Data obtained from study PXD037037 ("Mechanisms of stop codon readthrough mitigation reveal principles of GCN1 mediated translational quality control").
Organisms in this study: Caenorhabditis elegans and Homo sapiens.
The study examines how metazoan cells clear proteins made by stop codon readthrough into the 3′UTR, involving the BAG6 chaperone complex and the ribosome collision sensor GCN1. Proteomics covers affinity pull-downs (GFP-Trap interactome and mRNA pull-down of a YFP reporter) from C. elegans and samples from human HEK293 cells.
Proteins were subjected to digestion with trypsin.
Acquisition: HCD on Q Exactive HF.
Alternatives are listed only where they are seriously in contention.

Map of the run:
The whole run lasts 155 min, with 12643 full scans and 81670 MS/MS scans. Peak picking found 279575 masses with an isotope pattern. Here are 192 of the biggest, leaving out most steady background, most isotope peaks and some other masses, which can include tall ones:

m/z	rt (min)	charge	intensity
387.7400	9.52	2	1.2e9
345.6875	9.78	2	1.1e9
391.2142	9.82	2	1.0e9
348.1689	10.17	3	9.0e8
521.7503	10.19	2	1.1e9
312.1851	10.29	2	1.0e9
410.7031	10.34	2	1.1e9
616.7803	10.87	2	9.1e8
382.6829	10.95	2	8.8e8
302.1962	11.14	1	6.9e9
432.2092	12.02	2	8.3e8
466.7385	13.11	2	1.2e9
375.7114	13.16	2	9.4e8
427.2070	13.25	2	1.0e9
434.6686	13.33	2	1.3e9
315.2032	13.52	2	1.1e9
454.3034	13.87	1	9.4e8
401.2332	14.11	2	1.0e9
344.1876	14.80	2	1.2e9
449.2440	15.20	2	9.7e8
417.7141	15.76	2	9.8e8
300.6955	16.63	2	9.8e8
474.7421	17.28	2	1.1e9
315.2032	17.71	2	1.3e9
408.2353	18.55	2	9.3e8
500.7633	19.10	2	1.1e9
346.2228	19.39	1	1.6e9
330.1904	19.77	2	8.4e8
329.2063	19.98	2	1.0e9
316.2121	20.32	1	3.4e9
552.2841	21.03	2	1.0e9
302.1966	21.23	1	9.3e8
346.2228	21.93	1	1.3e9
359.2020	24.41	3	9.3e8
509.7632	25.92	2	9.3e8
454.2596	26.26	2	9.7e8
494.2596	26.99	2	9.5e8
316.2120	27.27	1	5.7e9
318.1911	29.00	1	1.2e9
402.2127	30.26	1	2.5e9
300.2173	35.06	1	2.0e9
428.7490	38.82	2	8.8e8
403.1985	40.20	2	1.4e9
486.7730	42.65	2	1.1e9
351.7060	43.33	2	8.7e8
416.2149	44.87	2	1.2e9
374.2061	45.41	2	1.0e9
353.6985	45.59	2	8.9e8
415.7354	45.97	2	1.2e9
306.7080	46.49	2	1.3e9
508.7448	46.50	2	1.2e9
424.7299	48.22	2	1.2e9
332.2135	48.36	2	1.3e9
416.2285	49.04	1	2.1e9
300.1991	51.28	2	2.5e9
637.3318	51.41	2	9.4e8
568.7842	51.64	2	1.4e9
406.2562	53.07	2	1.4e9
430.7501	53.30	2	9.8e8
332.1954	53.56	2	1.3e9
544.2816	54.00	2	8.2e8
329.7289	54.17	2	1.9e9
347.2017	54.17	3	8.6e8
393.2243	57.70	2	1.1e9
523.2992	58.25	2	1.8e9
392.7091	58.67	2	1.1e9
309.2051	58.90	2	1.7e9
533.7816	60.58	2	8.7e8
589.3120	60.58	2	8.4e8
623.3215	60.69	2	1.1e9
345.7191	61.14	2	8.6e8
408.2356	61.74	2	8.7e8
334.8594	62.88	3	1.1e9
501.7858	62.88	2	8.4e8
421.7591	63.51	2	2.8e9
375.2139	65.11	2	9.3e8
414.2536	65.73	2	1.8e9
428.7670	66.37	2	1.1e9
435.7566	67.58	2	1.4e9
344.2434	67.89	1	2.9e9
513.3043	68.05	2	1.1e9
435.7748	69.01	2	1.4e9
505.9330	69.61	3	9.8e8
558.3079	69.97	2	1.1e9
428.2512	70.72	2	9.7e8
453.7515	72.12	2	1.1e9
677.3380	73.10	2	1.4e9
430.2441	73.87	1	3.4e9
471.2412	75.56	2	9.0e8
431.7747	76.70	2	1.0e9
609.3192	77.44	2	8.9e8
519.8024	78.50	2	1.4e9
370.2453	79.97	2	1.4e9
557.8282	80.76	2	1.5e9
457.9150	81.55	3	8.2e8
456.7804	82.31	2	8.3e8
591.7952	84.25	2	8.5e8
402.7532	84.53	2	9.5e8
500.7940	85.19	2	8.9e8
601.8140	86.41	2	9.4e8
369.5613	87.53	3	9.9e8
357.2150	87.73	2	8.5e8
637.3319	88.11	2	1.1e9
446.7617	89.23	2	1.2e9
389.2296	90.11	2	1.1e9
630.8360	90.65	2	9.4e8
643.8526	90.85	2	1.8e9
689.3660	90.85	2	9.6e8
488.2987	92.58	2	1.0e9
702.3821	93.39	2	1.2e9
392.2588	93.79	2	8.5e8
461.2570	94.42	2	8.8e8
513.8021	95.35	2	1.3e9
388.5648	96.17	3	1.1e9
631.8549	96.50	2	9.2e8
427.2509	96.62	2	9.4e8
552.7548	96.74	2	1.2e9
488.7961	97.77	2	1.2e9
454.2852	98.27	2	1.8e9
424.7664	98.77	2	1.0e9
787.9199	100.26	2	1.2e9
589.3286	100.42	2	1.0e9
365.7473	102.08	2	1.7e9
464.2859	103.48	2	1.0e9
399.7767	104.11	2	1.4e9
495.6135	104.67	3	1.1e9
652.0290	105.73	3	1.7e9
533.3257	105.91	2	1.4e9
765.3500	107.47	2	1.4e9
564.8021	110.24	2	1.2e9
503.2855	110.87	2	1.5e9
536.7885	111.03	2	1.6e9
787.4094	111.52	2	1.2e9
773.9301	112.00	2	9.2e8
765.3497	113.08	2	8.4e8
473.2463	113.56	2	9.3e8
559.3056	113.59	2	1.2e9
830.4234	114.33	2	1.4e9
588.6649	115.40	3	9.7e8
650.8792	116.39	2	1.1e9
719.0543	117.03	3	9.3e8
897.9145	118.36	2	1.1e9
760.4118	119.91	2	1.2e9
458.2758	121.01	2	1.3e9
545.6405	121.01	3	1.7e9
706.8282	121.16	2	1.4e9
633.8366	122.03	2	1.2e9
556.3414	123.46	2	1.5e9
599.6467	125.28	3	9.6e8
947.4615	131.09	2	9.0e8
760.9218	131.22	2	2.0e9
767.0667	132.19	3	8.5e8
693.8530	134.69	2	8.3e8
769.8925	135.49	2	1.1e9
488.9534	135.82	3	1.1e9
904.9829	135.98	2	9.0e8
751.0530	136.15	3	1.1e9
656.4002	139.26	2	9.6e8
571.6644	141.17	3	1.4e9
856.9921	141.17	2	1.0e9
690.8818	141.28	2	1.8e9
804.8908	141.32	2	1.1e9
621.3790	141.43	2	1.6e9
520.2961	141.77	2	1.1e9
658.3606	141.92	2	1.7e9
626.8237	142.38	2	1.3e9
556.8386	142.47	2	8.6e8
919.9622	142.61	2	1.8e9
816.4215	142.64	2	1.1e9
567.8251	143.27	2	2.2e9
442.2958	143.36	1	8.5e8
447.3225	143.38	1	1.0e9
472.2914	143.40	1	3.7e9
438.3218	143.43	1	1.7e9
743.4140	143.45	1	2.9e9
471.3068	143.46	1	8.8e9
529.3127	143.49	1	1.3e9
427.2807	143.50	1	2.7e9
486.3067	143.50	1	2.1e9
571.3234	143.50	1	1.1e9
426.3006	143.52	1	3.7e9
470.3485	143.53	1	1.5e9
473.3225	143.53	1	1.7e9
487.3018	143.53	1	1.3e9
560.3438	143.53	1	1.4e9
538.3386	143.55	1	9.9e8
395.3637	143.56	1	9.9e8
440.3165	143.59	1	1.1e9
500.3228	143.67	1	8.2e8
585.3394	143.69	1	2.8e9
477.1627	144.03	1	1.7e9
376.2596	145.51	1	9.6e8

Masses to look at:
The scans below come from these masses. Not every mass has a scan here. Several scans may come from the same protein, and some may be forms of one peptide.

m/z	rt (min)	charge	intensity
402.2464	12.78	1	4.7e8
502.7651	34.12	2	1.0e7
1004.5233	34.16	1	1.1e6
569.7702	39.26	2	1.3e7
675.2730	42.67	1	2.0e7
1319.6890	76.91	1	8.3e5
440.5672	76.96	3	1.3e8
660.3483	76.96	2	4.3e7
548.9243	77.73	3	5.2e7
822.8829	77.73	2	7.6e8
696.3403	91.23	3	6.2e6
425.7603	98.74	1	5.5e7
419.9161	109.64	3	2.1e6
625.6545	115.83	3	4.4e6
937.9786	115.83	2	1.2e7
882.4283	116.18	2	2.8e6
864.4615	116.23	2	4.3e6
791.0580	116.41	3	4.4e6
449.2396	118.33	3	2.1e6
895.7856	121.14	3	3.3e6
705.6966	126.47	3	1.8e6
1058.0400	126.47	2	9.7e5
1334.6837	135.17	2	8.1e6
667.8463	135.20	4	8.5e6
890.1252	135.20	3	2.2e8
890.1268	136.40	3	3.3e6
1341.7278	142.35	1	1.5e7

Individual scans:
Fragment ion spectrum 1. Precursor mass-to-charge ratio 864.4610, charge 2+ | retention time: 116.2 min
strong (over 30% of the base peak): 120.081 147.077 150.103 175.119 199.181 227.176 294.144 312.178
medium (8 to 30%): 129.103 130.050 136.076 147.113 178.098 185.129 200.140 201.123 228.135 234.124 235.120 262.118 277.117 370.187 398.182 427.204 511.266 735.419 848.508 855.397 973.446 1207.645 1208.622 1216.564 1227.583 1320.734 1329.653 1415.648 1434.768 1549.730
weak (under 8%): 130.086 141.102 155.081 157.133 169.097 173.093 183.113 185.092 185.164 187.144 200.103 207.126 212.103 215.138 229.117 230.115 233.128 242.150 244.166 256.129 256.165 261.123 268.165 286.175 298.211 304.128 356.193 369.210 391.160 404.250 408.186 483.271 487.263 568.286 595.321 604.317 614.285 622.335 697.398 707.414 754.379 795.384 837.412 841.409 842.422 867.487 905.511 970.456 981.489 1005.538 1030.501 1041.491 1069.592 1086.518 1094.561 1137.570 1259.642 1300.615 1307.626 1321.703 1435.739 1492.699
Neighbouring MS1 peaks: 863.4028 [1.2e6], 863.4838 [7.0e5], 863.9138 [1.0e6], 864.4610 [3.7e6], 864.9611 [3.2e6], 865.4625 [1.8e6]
Peak assignments: 147.077 is y1+ | 294.144 is y2+ | 408.186 is y3+ | 1329.653 is y12+ | 227.176 is b2+ | 298.211 is b3+ | 735.419 is b7+ | 848.508 is b8+ | 905.511 is b9+ | 1207.645 is b12+ | 604.317 is b12++ | 1320.734 is b13+ | 1434.768 is b14+ | 130.050 is y1-NH3+ | 277.117 is y2-NH3+ | 391.160 is y3-NH3+ | 595.321 is b12-H2O++ | 199.181 is a2+ | 707.414 is a7+ | 268.165 is internal-LAT-H2O | 286.175 is internal-LAT | 120.081 is imm F
Ranked matches:
  LLATQAHLGSTNLNFQ [near certain]

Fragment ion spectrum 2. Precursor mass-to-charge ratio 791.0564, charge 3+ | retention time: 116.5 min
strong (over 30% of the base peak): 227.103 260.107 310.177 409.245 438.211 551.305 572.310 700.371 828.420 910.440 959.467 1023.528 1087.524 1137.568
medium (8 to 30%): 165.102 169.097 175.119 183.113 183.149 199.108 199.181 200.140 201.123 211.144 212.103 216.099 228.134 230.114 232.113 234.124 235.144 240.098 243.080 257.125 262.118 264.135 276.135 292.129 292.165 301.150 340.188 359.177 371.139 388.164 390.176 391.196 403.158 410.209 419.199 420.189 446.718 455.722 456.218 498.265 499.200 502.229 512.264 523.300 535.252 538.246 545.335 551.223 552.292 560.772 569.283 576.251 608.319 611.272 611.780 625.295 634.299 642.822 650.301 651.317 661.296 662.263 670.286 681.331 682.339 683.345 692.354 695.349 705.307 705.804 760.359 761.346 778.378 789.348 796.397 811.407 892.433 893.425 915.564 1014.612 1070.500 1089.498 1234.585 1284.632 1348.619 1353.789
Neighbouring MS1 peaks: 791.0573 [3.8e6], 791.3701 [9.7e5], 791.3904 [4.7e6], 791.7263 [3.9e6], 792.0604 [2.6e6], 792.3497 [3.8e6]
Peak assignments: 310.177 is y2+ | 409.245 is y3+ | 572.310 is y4+ | 700.371 is y5+ | 828.420 is y6+ | 959.467 is y7+ | 1087.524 is y8+ | 1234.585 is y9+ | 1348.619 is y10+ | 230.114 is b2+ | 301.150 is b3+ | 438.211 is b4+ | 608.319 is b6+ | 695.349 is b7+ | 796.397 is b8+ | 910.440 is b9+ | 455.722 is b9++ | 1023.528 is b10+ | 512.264 is b10++ | 1137.568 is b11+ | 569.283 is b11++ | 1284.632 is b12+ | 642.822 is b12++ | 292.165 is y2-H2O+ | 683.345 is y5-NH3+ | 811.407 is y6-NH3+ | 1070.500 is y8-NH3+ | 212.103 is b2-H2O+ | 778.378 is b8-H2O+ | 892.433 is b9-H2O+ | 893.425 is b9-NH3+ | 446.718 is b9-H2O++ | 560.772 is b11-NH3++ | 634.299 is b12-NH3++ | 200.140 is internal-NL-CO | 216.099 is internal-TN | 228.134 is internal-NL | 232.113 is internal-QM-CO | 234.124 is internal-NF-CO | 257.125 is internal-QQ | 260.107 is internal-QM | 262.118 is internal-NF | 264.135 is internal-QY-CO | 276.135 is internal-FQ | 292.129 is internal-QY | 388.164 is internal-QMQ | 390.176 is internal-NFQ | 391.196 is internal-QYV | 420.189 is internal-QQY
Ranked matches:
  TQAHLGSTNLNFQMQQYVYK [near certain]

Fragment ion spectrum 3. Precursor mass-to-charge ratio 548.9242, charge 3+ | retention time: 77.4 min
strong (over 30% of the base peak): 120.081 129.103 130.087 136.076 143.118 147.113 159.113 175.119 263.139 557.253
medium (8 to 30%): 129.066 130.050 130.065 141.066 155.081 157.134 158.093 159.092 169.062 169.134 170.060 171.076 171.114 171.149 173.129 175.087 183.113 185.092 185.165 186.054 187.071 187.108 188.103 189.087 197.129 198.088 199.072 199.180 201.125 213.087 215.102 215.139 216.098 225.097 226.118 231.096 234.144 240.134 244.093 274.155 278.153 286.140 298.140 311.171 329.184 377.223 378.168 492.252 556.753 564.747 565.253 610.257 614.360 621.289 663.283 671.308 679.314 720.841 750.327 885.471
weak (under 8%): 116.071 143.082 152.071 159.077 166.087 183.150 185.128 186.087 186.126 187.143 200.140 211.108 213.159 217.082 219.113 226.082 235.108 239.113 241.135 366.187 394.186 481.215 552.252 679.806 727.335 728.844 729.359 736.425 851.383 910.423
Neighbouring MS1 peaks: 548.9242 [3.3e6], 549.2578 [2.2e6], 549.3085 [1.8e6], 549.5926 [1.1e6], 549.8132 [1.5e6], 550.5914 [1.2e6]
Peak assignments: 147.113 is y1+ | 278.153 is y2+ | 377.223 is y3+ | 492.252 is y4+ | 621.289 is y5+ | 750.327 is y6+ | 851.383 is y7+ | 130.050 is b1+ | 187.071 is b2+ | 244.093 is b3+ | 610.257 is b7+ | 129.103 is y1-H2O+ | 130.087 is y1-NH3+ | 720.841 is y14-H2O++ | 169.062 is b2-H2O+ | 226.082 is b3-H2O+ | 663.283 is b8-H2O+ | 159.077 is a2+ | 216.098 is a3+ | 186.087 is internal-GGA
Ranked matches:
  [+42.0106]-SGGAAHSALTEEDVMK [near certain]

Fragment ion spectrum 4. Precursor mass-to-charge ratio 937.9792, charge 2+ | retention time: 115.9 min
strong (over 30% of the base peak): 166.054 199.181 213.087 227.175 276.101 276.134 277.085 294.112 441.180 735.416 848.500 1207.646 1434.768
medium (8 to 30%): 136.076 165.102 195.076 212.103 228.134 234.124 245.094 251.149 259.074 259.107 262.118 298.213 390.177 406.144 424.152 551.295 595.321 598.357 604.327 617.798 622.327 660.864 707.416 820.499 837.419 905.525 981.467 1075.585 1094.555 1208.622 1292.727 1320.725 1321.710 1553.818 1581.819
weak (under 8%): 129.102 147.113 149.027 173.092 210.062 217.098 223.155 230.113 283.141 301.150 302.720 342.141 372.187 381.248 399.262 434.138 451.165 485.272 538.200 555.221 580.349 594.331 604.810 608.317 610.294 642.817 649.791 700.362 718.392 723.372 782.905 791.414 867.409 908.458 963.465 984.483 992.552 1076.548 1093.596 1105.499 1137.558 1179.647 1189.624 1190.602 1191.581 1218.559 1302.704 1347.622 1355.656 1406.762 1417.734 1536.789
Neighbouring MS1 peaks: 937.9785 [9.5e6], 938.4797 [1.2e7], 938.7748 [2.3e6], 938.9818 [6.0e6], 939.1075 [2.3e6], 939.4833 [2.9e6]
Against scan 1, the neutral mass is about 147.04 Da heavier. Shared peaks include that scan's b3+, b7+, b8+, b9+, b12+, b12++, b13+ and b14+. Moved by the same mass: that scan's y1+ to 294.112 (y2+ here), y2+ to 441.180 (y3+ here), y3+ to 555.221 (y4+ here).
Peak assignments: 166.054 is y1+ | 294.112 is y2+ | 441.180 is y3+ | 555.221 is y4+ | 227.175 is b2+ | 298.213 is b3+ | 399.262 is b4+ | 598.357 is b6+ | 735.416 is b7+ | 848.500 is b8+ | 905.525 is b9+ | 992.552 is b10+ | 1093.596 is b11+ | 1207.646 is b12+ | 604.327 is b12++ | 1320.725 is b13+ | 660.864 is b13++ | 1434.768 is b14+ | 1581.819 is b15+ | 791.414 is b15++ | 230.113 is y2-CH4SO+ | 276.101 is y2-H2O+ | 277.085 is y2-NH3+ | 424.152 is y3-NH3+ | 538.200 is y4-NH3+ | 381.248 is b4-H2O+ | 580.349 is b6-H2O+ | 718.392 is b7-NH3+ | 1075.585 is b11-H2O+ | 1189.624 is b12-H2O+ | 1190.602 is b12-NH3+ | 595.321 is b12-H2O++ | 1302.704 is b13-H2O+ | 1417.734 is b14-NH3+ | 782.905 is b15-NH3++ | 199.181 is a2+ | 707.416 is a7+ | 820.499 is a8+ | 1179.647 is a12+ | 1292.727 is a13+ | 173.092 is internal-AT | 223.155 is internal-HL-CO | 228.134 is internal-NL | 234.124 is internal-NF-CO | 251.149 is internal-HL | 262.118 is internal-NF | 276.134 is internal-FQ | 283.141 is internal-ATQ-H2O | 301.150 is internal-ATQ | 372.187 is internal-ATQA | 390.177 is internal-NFQ
Ranked matches:
  LLATQAHLGSTNLNFQM[+15.9949] [near certain]

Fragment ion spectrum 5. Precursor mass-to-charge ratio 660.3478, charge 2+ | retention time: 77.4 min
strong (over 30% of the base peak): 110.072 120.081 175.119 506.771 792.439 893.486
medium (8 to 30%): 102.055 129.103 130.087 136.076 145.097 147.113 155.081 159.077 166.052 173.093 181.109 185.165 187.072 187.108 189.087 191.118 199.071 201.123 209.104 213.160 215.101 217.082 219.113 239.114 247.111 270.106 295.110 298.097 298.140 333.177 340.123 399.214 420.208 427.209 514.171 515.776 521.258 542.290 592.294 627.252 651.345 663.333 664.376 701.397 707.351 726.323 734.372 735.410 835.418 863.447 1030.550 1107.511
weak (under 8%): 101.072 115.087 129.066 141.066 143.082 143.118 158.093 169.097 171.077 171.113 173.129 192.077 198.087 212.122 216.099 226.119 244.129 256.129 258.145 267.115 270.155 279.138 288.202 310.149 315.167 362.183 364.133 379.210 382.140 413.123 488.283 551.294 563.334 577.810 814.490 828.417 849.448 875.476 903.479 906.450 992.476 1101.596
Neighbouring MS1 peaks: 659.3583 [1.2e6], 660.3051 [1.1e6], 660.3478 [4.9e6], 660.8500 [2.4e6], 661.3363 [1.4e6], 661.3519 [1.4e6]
Peak assignments: 175.119 is y1+ | 379.210 is y3+ | 563.334 is y5+ | 664.376 is y6+ | 735.410 is y7+ | 792.439 is y8+ | 893.486 is y9+ | 1030.550 is y10+ | 515.776 is y10++ | 551.294 is y11++ | 219.113 is b2+ | 427.209 is b4+ | 158.093 is y1-NH3+ | 362.183 is y3-NH3+ | 875.476 is y9-H2O+ | 506.771 is y10-H2O++ | 542.290 is y11-H2O++ | 577.810 is y12-H2O++ | 191.118 is a2+ | 399.214 is a4+ | 651.345 is parent-H2O++ | 226.119 is internal-ATA-H2O | 244.129 is internal-ATA | 110.072 is imm H | 120.081 is imm F
Ranked matches:
  FAAHTGATAIFGR [near certain]

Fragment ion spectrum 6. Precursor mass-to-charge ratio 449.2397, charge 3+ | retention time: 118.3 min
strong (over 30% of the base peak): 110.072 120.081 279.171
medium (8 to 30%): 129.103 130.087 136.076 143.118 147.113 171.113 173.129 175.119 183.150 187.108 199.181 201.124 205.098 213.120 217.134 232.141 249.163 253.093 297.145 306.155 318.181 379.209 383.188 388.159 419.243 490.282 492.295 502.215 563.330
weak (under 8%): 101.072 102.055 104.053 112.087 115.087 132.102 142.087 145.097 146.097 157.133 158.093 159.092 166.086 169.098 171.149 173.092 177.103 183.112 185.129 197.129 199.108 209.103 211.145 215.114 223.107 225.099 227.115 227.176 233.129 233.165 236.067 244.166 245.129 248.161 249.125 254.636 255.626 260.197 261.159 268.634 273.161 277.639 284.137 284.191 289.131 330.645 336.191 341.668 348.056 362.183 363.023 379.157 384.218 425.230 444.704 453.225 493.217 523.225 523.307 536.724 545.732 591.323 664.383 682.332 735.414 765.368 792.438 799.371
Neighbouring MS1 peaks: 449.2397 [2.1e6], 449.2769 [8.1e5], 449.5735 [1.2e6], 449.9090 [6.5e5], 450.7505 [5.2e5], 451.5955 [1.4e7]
Against scan 5, the neutral mass is about 26.02 Da heavier. Recurring here: scan 5's y1+, y3+, y5+, y6+, y7+ and y8+. Shifted by that mass: that scan's b2+ to 245.129, b4+ to 453.225.
Peak assignments: 175.119 is y1+ | 232.141 is y2+ | 379.209 is y3+ | 492.295 is y4+ | 563.330 is y5+ | 664.383 is y6+ | 735.414 is y7+ | 792.438 is y8+ | 245.129 is b2+ | 453.225 is b4+ | 227.115 is b4++ | 277.639 is b5++ | 306.155 is b6++ | 682.332 is b7+ | 341.668 is b7++ | 158.093 is y1-NH3+ | 215.114 is y2-NH3+ | 362.183 is y3-NH3+ | 268.634 is b5-H2O++ | 297.145 is b6-H2O++ | 765.368 is b8-H2O+ | 383.188 is b8-H2O++ | 146.097 is a1+ | 217.134 is a2+ | 425.230 is a4+ | 318.181 is internal-IFG | 110.072 is imm H | 112.087 is imm R-NH3 | 120.081 is imm F
Ranked matches:
  [+26.0157]-FAAHTGATAIFGR [very likely]

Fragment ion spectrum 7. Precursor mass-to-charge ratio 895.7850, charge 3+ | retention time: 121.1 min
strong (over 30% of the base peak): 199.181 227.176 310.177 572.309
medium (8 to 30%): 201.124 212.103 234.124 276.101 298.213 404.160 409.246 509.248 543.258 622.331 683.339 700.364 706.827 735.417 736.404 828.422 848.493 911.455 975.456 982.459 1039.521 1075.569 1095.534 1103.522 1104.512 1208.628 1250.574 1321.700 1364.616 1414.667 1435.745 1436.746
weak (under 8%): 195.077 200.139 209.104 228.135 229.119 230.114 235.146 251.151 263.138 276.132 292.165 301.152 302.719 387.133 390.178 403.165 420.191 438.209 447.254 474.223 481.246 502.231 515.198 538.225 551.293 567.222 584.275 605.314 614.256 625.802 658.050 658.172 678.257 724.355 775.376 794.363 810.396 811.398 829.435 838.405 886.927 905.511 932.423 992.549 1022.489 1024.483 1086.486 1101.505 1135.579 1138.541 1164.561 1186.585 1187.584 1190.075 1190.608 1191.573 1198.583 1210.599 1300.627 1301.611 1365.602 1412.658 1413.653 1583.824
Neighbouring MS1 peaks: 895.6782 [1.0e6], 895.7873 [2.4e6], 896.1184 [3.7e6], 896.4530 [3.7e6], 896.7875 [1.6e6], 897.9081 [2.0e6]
Compared with scan 4, this peptide measures about 810.39 Da heavier. Shared peaks include scan 4's b2+, b3+, b7+, b8+, b9+ and b10+.
Peak assignments: 310.177 is y2+ | 409.246 is y3+ | 572.309 is y4+ | 700.364 is y5+ | 828.422 is y6+ | 975.456 is y7+ | 1103.522 is y8+ | 1250.574 is y9+ | 625.802 is y9++ | 1364.616 is y10+ | 227.176 is b2+ | 298.213 is b3+ | 735.417 is b7+ | 848.493 is b8+ | 905.511 is b9+ | 992.549 is b10+ | 1208.628 is b12+ | 1321.700 is b13+ | 1435.745 is b14+ | 292.165 is y2-H2O+ | 683.339 is y5-NH3+ | 811.398 is y6-NH3+ | 911.455 is y7-CH4SO+ | 1039.521 is y8-CH4SO+ | 1086.486 is y8-NH3+ | 1186.585 is y9-CH4SO+ | 1300.627 is y10-CH4SO+ | 838.405 is y13-H2O++ | 1075.569 is b11-H2O+ | 1190.608 is b12-H2O+ | 199.181 is a2+ | 200.139 is internal-LN-CO | 201.124 is internal-N[+0.9840]L-CO | 209.104 is internal-AH | 212.103 is internal-TQ-H2O | 228.135 is internal-LN | 229.119 is internal-N[+0.9840]L | 230.114 is internal-TQ | 251.151 is internal-HL | 263.138 is internal-YV | 276.101 is internal-QM[+15.9949] | 276.132 is internal-FQ | 301.152 is internal-ATQ | 390.178 is internal-NFQ | 404.160 is internal-QM[+15.9949]Q | 438.209 is internal-TQAH | 567.222 is internal-M[+15.9949]QQY | 1187.584 is y9-CH4SO+ M+1 | 1436.746 is b14+ M+1
Ranked matches:
  LLATQAHLGSTN[+0.9840]LNFQM[+15.9949]QQYVYK [very likely]

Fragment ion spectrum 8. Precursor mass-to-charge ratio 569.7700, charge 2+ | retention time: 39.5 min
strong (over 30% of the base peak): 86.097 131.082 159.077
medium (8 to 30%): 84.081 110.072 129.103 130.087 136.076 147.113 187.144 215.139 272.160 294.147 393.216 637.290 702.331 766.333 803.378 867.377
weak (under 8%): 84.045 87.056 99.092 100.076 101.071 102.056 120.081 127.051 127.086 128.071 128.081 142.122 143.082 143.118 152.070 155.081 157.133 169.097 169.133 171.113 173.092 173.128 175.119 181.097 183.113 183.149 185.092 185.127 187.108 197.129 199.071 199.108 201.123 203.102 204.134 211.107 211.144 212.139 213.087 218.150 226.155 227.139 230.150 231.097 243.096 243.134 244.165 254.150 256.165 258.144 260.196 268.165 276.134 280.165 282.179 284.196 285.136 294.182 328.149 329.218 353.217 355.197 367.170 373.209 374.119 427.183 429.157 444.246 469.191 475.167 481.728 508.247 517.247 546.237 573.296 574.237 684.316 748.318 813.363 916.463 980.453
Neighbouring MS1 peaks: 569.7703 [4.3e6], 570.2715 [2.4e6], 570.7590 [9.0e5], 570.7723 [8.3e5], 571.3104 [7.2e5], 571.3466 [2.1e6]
Peak assignments: 147.113 is y1+ | 294.147 is y2+ | 393.216 is y3+ | 508.247 is y4+ | 637.290 is y5+ | 766.333 is y6+ | 867.377 is y7+ | 980.453 is y8+ | 159.077 is b2+ | 272.160 is b3+ | 373.209 is b4+ | 129.103 is y1-H2O+ | 130.087 is y1-NH3+ | 230.150 is y2-CH4SO+ | 329.218 is y3-CH4SO+ | 444.246 is y4-CH4SO+ | 702.331 is y6-CH4SO+ | 748.318 is y6-H2O+ | 803.378 is y7-CH4SO+ | 916.463 is y8-CH4SO+ | 481.728 is y8-H2O++ | 517.247 is y9-H2O++ | 254.150 is b3-H2O+ | 355.197 is b4-H2O+ | 131.082 is a2+ | 244.165 is a3+ | 157.133 is internal-AL-CO | 185.127 is internal-AL | 187.144 is internal-LT-CO | 197.129 is internal-LT-H2O | 203.102 is internal-TE-CO | 213.087 is internal-TE-H2O | 215.139 is internal-LT | 231.097 is internal-TE | 374.119 is internal-EED | 475.167 is internal-TEED | 84.045 is imm E-H2O | 84.081 is imm K-NH3 | 86.097 is imm L/I | 102.056 is imm E
Ranked matches:
  SALTEEDVM[+15.9949]K [near certain]

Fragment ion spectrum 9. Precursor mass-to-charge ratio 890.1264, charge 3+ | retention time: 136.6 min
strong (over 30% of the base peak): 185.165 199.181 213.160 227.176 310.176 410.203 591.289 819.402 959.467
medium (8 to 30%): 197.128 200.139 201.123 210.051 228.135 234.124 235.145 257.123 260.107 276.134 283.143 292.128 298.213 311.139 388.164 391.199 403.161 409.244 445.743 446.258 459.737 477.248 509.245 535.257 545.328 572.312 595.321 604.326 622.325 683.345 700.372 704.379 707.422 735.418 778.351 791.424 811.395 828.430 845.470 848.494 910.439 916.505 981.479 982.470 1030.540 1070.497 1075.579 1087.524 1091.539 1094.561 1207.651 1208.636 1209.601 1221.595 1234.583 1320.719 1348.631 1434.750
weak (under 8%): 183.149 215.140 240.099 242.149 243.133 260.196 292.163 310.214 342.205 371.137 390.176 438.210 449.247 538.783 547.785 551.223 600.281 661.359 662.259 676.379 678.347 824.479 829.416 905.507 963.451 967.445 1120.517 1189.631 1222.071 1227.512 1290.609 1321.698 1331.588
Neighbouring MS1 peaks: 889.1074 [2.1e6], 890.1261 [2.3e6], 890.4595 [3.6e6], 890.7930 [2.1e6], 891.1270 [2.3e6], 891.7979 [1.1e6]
Relative to scan 2, this peptide measures about 297.21 Da heavier. Shared peaks include that scan's y3+, y4+, y5+, y6+, y7+, y8+, y9+ and y10+. Shifted by that mass, divided by the ion's charge: scan 2's b4+ to 735.418 (b7+ here), b9+ to 1207.651 (b12+ here), b9++ to 604.326 (b12++ here), b10+ to 1320.719 (b13+ here), b11+ to 1434.750 (b14+ here).
Peak assignments: 310.176 is y2+ | 409.244 is y3+ | 572.312 is y4+ | 700.372 is y5+ | 828.430 is y6+ | 959.467 is y7+ | 1087.524 is y8+ | 1234.583 is y9+ | 1348.631 is y10+ | 1221.595 is y21++ | 227.176 is b2+ | 298.213 is b3+ | 735.418 is b7+ | 848.494 is b8+ | 905.507 is b9+ | 1207.651 is b12+ | 604.326 is b12++ | 1320.719 is b13+ | 1434.750 is b14+ | 791.424 is b15++ | 292.163 is y2-H2O+ | 683.345 is y5-NH3+ | 811.395 is y6-NH3+ | 1070.497 is y8-NH3+ | 1331.588 is y10-NH3+ | 1075.579 is b11-H2O+ | 538.783 is b11-NH3++ | 1189.631 is b12-H2O+ | 595.321 is b12-H2O++ | 199.181 is a2+ | 707.422 is a7+ | 200.139 is internal-NL-CO | 228.135 is internal-NL | 257.123 is internal-QQ | 260.107 is internal-QM | 276.134 is internal-FQ | 292.128 is internal-QY | 388.164 is internal-QMQ | 390.176 is internal-NFQ | 391.199 is internal-QYV | 438.210 is internal-TQAH
Ranked matches:
  LLATQAHLGSTNLNFQMQQYVYK [near certain]

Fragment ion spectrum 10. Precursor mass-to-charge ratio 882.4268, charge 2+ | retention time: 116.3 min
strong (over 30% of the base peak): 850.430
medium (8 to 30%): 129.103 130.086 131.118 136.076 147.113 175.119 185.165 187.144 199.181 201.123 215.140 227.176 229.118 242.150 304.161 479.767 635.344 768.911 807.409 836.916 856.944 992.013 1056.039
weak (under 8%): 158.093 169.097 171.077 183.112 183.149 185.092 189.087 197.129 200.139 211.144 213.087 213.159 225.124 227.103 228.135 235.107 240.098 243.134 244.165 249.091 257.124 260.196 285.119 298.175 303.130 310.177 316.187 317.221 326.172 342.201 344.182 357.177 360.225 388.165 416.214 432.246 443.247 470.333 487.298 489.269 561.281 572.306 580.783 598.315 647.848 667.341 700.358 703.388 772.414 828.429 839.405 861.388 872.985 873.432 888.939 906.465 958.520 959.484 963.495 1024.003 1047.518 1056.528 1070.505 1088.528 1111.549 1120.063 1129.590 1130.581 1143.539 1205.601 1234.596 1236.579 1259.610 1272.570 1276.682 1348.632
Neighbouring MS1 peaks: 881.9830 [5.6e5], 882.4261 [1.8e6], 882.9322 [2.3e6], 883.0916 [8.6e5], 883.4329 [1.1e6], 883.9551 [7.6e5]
Against scan 2, the neutral mass is about 607.31 Da lighter. Shared peaks include scan 2's y2+, y4+, y5+, y6+, y7+, y9+ and y10+. Shifted by that mass: scan 2's b8+ to 189.087 (b2+ here), b9+ to 303.130 (b3+ here), b10+ to 416.214 (b4+ here).
Peak assignments: 147.113 is y1+ | 310.177 is y2+ | 572.306 is y4+ | 700.358 is y5+ | 828.429 is y6+ | 959.484 is y7+ | 1234.596 is y9+ | 1348.632 is y10+ | 189.087 is b2+ | 303.130 is b3+ | 416.214 is b4+ | 129.103 is y1-H2O+ | 130.086 is y1-NH3+ | 1070.505 is y8-NH3+ | 171.077 is b2-H2O+ | 285.119 is b3-H2O+ | 873.432 is parent-H2O++ | 136.076 is imm Y
Ranked matches:
  STNLNFQMQQYVYK [very likely]

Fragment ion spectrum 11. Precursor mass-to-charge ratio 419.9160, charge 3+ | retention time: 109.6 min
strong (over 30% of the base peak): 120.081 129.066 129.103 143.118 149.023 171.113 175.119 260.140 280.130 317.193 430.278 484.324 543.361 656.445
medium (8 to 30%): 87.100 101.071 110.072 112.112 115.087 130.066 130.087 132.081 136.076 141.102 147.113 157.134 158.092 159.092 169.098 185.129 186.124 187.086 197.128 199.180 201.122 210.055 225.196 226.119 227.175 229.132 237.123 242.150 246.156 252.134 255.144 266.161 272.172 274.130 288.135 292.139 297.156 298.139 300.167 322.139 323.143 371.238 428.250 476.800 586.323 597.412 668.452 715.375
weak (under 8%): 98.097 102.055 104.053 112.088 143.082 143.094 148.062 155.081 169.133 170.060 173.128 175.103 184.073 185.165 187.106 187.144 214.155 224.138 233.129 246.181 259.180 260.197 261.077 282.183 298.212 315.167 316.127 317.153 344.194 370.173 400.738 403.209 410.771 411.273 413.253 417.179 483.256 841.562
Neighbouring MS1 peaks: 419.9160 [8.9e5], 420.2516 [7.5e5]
Peak assignments: 175.119 is y1+ | 246.156 is y2+ | 317.193 is y3+ | 430.278 is y4+ | 543.361 is y5+ | 656.445 is y6+ | 841.562 is y7+ | 288.135 is b2+ | 417.179 is b3+ | 715.375 is b5+ | 158.092 is y1-NH3+ | 229.132 is y2-NH3+ | 300.167 is y3-NH3+ | 413.253 is y4-NH3+ | 476.800 is y8-H2O++ | 260.140 is a2+ | 298.212 is internal-LLA | 428.250 is internal-EK[+57.0215]L | 102.055 is imm E | 112.088 is imm R-NH3 | 159.092 is imm W
Ranked matches:
  TWEK[+57.0215]LLLAAR [very likely]

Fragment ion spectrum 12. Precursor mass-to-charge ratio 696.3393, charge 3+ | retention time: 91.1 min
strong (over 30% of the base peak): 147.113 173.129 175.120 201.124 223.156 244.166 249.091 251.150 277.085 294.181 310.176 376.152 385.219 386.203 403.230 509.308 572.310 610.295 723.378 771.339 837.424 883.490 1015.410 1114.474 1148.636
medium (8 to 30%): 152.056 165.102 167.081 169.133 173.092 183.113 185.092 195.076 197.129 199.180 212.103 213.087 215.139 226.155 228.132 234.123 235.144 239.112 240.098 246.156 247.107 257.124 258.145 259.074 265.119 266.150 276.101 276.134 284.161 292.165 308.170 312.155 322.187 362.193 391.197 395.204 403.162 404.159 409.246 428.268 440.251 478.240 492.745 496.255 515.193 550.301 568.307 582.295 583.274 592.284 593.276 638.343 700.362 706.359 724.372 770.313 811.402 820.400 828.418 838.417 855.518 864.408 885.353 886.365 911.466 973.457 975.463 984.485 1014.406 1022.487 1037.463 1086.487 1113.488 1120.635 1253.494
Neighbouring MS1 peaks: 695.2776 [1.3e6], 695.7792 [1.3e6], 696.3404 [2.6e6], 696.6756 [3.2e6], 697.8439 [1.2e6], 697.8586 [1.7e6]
Against scan 2, this peptide measures about 284.15 Da lighter. Recurring here: scan 2's y2+, y3+, y4+, y5+ and y6+.
Peak assignments: 147.113 is y1+ | 310.176 is y2+ | 409.246 is y3+ | 572.310 is y4+ | 700.362 is y5+ | 828.418 is y6+ | 975.463 is y7+ | 251.150 is b2+ | 308.170 is b3+ | 395.204 is b4+ | 496.255 is b5+ | 610.295 is b6+ | 723.378 is b7+ | 362.193 is b7++ | 837.424 is b8+ | 984.485 is b9+ | 492.745 is b9++ | 292.165 is y2-H2O+ | 811.402 is y6-NH3+ | 911.466 is y7-CH4SO+ | 1086.487 is y8-NH3+ | 478.240 is b5-H2O+ | 592.284 is b6-H2O+ | 593.276 is b6-NH3+ | 706.359 is b7-NH3+ | 820.400 is b8-NH3+ | 223.156 is a2+ | 258.145 is internal-LGS | 391.197 is internal-QYV | 404.159 is internal-QM[+15.9949]Q
Ranked matches:
  HLGSTNLNFQM[+15.9949]QQYVYK [near certain]

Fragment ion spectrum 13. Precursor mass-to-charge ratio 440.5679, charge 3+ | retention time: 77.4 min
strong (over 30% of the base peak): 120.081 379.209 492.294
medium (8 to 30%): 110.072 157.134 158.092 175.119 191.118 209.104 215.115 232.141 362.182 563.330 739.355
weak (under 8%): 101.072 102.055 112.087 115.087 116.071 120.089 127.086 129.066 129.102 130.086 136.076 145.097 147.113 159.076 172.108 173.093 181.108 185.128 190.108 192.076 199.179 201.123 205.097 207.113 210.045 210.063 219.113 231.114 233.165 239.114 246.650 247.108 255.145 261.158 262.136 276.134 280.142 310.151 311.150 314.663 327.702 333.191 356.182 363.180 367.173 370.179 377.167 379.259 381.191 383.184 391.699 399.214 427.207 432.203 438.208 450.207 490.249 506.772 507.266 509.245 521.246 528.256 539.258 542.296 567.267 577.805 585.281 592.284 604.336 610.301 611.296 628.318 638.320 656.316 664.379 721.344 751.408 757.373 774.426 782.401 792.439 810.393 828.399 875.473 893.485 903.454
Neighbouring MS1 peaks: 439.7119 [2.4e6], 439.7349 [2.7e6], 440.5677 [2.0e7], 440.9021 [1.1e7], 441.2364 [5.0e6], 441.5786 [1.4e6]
Same neutral mass as scan 5, at another charge and at about the same time. Recurring here: scan 5's b2+, b4+, y1+, y3+, y5+, y6+, y8+ and y9+.
Peak assignments: 175.119 is y1+ | 232.141 is y2+ | 379.209 is y3+ | 190.108 is y3++ | 492.294 is y4+ | 246.650 is y4++ | 563.330 is y5+ | 664.379 is y6+ | 792.439 is y8+ | 893.485 is y9+ | 219.113 is b2+ | 427.207 is b4+ | 528.256 is b5+ | 585.281 is b6+ | 656.316 is b7+ | 828.399 is b9+ | 158.092 is y1-NH3+ | 215.115 is y2-NH3+ | 362.182 is y3-NH3+ | 774.426 is y8-H2O+ | 875.473 is y9-H2O+ | 506.772 is y10-H2O++ | 507.266 is y10-NH3++ | 577.805 is y12-H2O++ | 567.267 is b6-H2O+ | 739.355 is b8-H2O+ | 370.179 is b8-H2O++ | 810.393 is b9-H2O+ | 191.118 is a2+ | 399.214 is a4+ | 628.318 is a7+ | 101.072 is internal-GA-CO | 129.066 is internal-GA | 145.097 is internal-AT-CO | 157.134 is internal-AI-CO | 159.076 is internal-TG | 173.093 is internal-AT | 181.108 is internal-AH-CO | 185.128 is internal-AI | 205.097 is internal-FG | 209.104 is internal-AH | 233.165 is internal-IF-CO | 239.114 is internal-HT | 261.158 is internal-IF | 280.142 is internal-AAH | 310.151 is internal-AHT | 367.173 is internal-AHTG | 381.191 is internal-AAHT | 110.072 is imm H | 112.087 is imm R-NH3 | 120.081 is imm F
Ranked matches:
  FAAHTGATAIFGR [near certain]

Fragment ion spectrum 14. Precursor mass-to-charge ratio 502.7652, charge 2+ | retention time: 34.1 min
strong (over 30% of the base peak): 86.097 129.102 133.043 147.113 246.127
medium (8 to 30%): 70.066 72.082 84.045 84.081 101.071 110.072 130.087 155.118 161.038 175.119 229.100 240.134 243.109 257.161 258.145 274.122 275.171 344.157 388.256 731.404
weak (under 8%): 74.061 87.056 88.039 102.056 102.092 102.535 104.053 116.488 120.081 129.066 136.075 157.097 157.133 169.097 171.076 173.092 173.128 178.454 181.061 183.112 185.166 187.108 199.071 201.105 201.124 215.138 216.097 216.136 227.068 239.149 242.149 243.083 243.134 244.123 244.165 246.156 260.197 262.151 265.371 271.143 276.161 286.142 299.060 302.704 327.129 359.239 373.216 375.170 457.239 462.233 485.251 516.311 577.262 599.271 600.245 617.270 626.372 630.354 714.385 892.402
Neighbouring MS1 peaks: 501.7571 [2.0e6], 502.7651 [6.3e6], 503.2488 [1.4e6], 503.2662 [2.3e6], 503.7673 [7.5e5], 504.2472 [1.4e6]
Peak assignments: 147.113 is y1+ | 275.171 is y2+ | 388.256 is y3+ | 516.311 is y4+ | 630.354 is y5+ | 731.404 is y6+ | 274.122 is b2+ | 375.170 is b3+ | 617.270 is b5+ | 129.102 is y1-H2O+ | 130.087 is y1-NH3+ | 257.161 is y2-H2O+ | 258.145 is y2-NH3+ | 714.385 is y6-NH3+ | 600.245 is b5-NH3+ | 133.043 is a1+ | 246.127 is a2+ | 215.138 is internal-LT | 216.097 is internal-TN | 242.149 is internal-QI | 243.109 is internal-NQ | 344.157 is internal-TNQ | 457.239 is internal-LTNQ | 74.061 is imm T | 84.045 is imm Q-NH3 | 84.081 is imm K-NH3 | 86.097 is imm L/I | 87.056 is imm N | 101.071 is imm Q
Ranked matches:
  C[+57.0215]LTNQIQK [near certain]

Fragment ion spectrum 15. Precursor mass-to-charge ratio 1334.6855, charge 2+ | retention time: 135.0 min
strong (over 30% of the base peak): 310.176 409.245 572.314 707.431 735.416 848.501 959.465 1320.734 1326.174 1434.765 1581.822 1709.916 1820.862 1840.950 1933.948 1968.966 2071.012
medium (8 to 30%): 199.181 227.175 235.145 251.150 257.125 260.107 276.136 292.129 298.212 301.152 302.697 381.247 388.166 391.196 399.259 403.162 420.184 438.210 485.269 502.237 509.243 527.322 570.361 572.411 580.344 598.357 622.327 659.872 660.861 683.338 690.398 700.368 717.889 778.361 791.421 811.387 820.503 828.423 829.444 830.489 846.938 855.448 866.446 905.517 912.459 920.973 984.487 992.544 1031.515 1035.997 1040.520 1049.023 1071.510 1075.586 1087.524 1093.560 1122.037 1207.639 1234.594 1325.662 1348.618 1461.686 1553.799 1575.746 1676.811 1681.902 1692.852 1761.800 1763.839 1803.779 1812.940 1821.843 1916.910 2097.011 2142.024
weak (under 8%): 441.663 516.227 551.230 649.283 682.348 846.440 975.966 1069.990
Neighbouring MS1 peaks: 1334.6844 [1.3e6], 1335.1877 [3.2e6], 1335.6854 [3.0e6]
Same neutral mass as scan 9, in a different charge state, but 2 min earlier. Shared peaks include that scan's y3+, y4+, y5+, y6+, y7+, y8+, y9+ and y10+.
Peak assignments: 310.176 is y2+ | 409.245 is y3+ | 572.314 is y4+ | 700.368 is y5+ | 828.423 is y6+ | 959.465 is y7+ | 1087.524 is y8+ | 1234.594 is y9+ | 1348.618 is y10+ | 1575.746 is y12+ | 1676.811 is y13+ | 1763.839 is y14+ | 1820.862 is y15+ | 1933.948 is y16+ | 2071.012 is y17+ | 1035.997 is y17++ | 2142.024 is y18+ | 1071.510 is y18++ | 227.175 is b2+ | 298.212 is b3+ | 399.259 is b4+ | 527.322 is b5+ | 598.357 is b6+ | 735.416 is b7+ | 848.501 is b8+ | 905.517 is b9+ | 992.544 is b10+ | 1207.639 is b12+ | 1320.734 is b13+ | 660.861 is b13++ | 1434.765 is b14+ | 717.889 is b14++ | 1581.822 is b15+ | 791.421 is b15++ | 1709.916 is b16+ | 855.448 is b16++ | 1840.950 is b17+ | 920.973 is b17++ | 1968.966 is b18+ | 1049.023 is b19++ | 683.338 is y5-NH3+ | 811.387 is y6-NH3+ | 1916.910 is y16-NH3+ | 381.247 is b4-H2O+ | 580.344 is b6-H2O+ | 830.489 is b8-H2O+ | 1075.586 is b11-H2O+ | 1692.852 is b16-NH3+ | 846.440 is b16-H2O++ | 846.938 is b16-NH3++ | 912.459 is b17-NH3++ | 1040.520 is b19-NH3++ | 1122.037 is b20-NH3++ | 199.181 is a2+ | 570.361 is a6+ | 820.503 is a8+ | 1681.902 is a16+ | 1812.940 is a17+ | 1325.662 is parent-H2O++ | 1326.174 is parent-NH3++ | 251.150 is internal-HL | 257.125 is internal-QQ | 260.107 is internal-QM | 276.136 is internal-FQ | 292.129 is internal-QY | 301.152 is internal-ATQ | 388.166 is internal-QMQ | 391.196 is internal-QYV | 420.184 is internal-QQY | 438.210 is internal-TQAH | 516.227 is internal-QMQQ | 551.230 is internal-MQQY
Ranked matches:
  LLATQAHLGSTNLNFQMQQYVYK [near certain]

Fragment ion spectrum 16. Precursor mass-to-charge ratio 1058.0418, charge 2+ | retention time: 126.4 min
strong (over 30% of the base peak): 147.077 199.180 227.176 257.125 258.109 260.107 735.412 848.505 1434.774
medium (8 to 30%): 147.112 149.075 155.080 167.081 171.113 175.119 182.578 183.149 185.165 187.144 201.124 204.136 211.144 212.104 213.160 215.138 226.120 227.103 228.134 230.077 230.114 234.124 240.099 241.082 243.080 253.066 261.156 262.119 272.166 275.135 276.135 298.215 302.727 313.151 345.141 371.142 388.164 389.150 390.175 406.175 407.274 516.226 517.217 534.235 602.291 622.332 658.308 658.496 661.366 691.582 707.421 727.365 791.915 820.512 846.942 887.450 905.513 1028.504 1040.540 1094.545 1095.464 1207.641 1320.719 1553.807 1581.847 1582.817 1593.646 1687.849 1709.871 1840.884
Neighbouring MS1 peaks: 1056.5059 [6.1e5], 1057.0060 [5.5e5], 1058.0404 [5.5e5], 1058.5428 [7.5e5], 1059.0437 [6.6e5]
Against scan 1, this peptide measures about 387.16 Da heavier. Recurring here: scan 1's b3+, b7+, b8+, b9+, b12+, b13+, b14+ and y1+.
Peak assignments: 147.077 is y1+ | 275.135 is y2+ | 406.175 is y3+ | 534.235 is y4+ | 227.176 is b2+ | 298.215 is b3+ | 735.412 is b7+ | 848.505 is b8+ | 905.513 is b9+ | 1207.641 is b12+ | 1320.719 is b13+ | 1434.774 is b14+ | 1581.847 is b15+ | 1709.871 is b16+ | 257.125 is y2-H2O+ | 258.109 is y2-NH3+ | 388.164 is y3-H2O+ | 389.150 is y3-NH3+ | 516.226 is y4-H2O+ | 517.217 is y4-NH3+ | 846.942 is b16-NH3++ | 199.180 is a2+ | 707.421 is a7+ | 390.175 is internal-NFQ
Ranked matches:
  LLATQAHLGSTNLNFQMQQ [near certain]

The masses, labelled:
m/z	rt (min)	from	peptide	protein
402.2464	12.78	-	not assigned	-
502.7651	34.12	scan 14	C[+57.0215]LTNQIQK	rps-0
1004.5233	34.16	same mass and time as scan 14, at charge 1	C[+57.0215]LTNQIQK	rps-0
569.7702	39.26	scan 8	SALTEEDVM[+15.9949]K	rps-0
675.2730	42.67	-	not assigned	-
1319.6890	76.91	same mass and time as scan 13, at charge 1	FAAHTGATAIFGR	rps-0
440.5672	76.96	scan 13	FAAHTGATAIFGR	rps-0
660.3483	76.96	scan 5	FAAHTGATAIFGR	rps-0
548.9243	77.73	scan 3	[+42.0106]-SGGAAHSALTEEDVMK	rps-0
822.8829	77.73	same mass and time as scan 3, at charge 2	[+42.0106]-SGGAAHSALTEEDVMK	rps-0
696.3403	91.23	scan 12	HLGSTNLNFQM[+15.9949]QQYVYK	rps-0
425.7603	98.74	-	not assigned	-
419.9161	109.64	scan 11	TWEK[+57.0215]LLLAAR	rps-0 (or a close relative)
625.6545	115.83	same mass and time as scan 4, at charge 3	LLATQAHLGSTNLNFQM[+15.9949]	rps-0
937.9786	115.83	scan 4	LLATQAHLGSTNLNFQM[+15.9949]	rps-0
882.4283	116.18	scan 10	STNLNFQMQQYVYK	rps-0
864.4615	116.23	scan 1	LLATQAHLGSTNLNFQ	rps-0
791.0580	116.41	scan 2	TQAHLGSTNLNFQMQQYVYK	rps-0
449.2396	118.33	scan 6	[+26.0157]-FAAHTGATAIFGR	rps-0
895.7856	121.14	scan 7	LLATQAHLGSTN[+0.9840]LNFQM[+15.9949]QQYVYK	rps-0
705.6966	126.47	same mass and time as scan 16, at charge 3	LLATQAHLGSTNLNFQMQQ	rps-0
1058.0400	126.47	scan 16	LLATQAHLGSTNLNFQMQQ	rps-0
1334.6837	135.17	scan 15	LLATQAHLGSTNLNFQMQQYVYK	rps-0
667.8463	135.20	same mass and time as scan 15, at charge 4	LLATQAHLGSTNLNFQMQQYVYK	rps-0
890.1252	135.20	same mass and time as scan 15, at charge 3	LLATQAHLGSTNLNFQMQQYVYK	rps-0
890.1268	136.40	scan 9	LLATQAHLGSTNLNFQMQQYVYK	rps-0
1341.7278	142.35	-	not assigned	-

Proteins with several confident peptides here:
- Scans 1, 2, 3, 4, 5, 6, 7, 8, 9, 10, 11, 12, 13, 14, 15 and 16: 12 peptides of Small ribosomal subunit protein uS2 (rps-0, P46769). These scans cover residues 2-40, 54-63, 90-102 and 107-114 of its 276 residues. 1 of the peptides could also come from a close relative.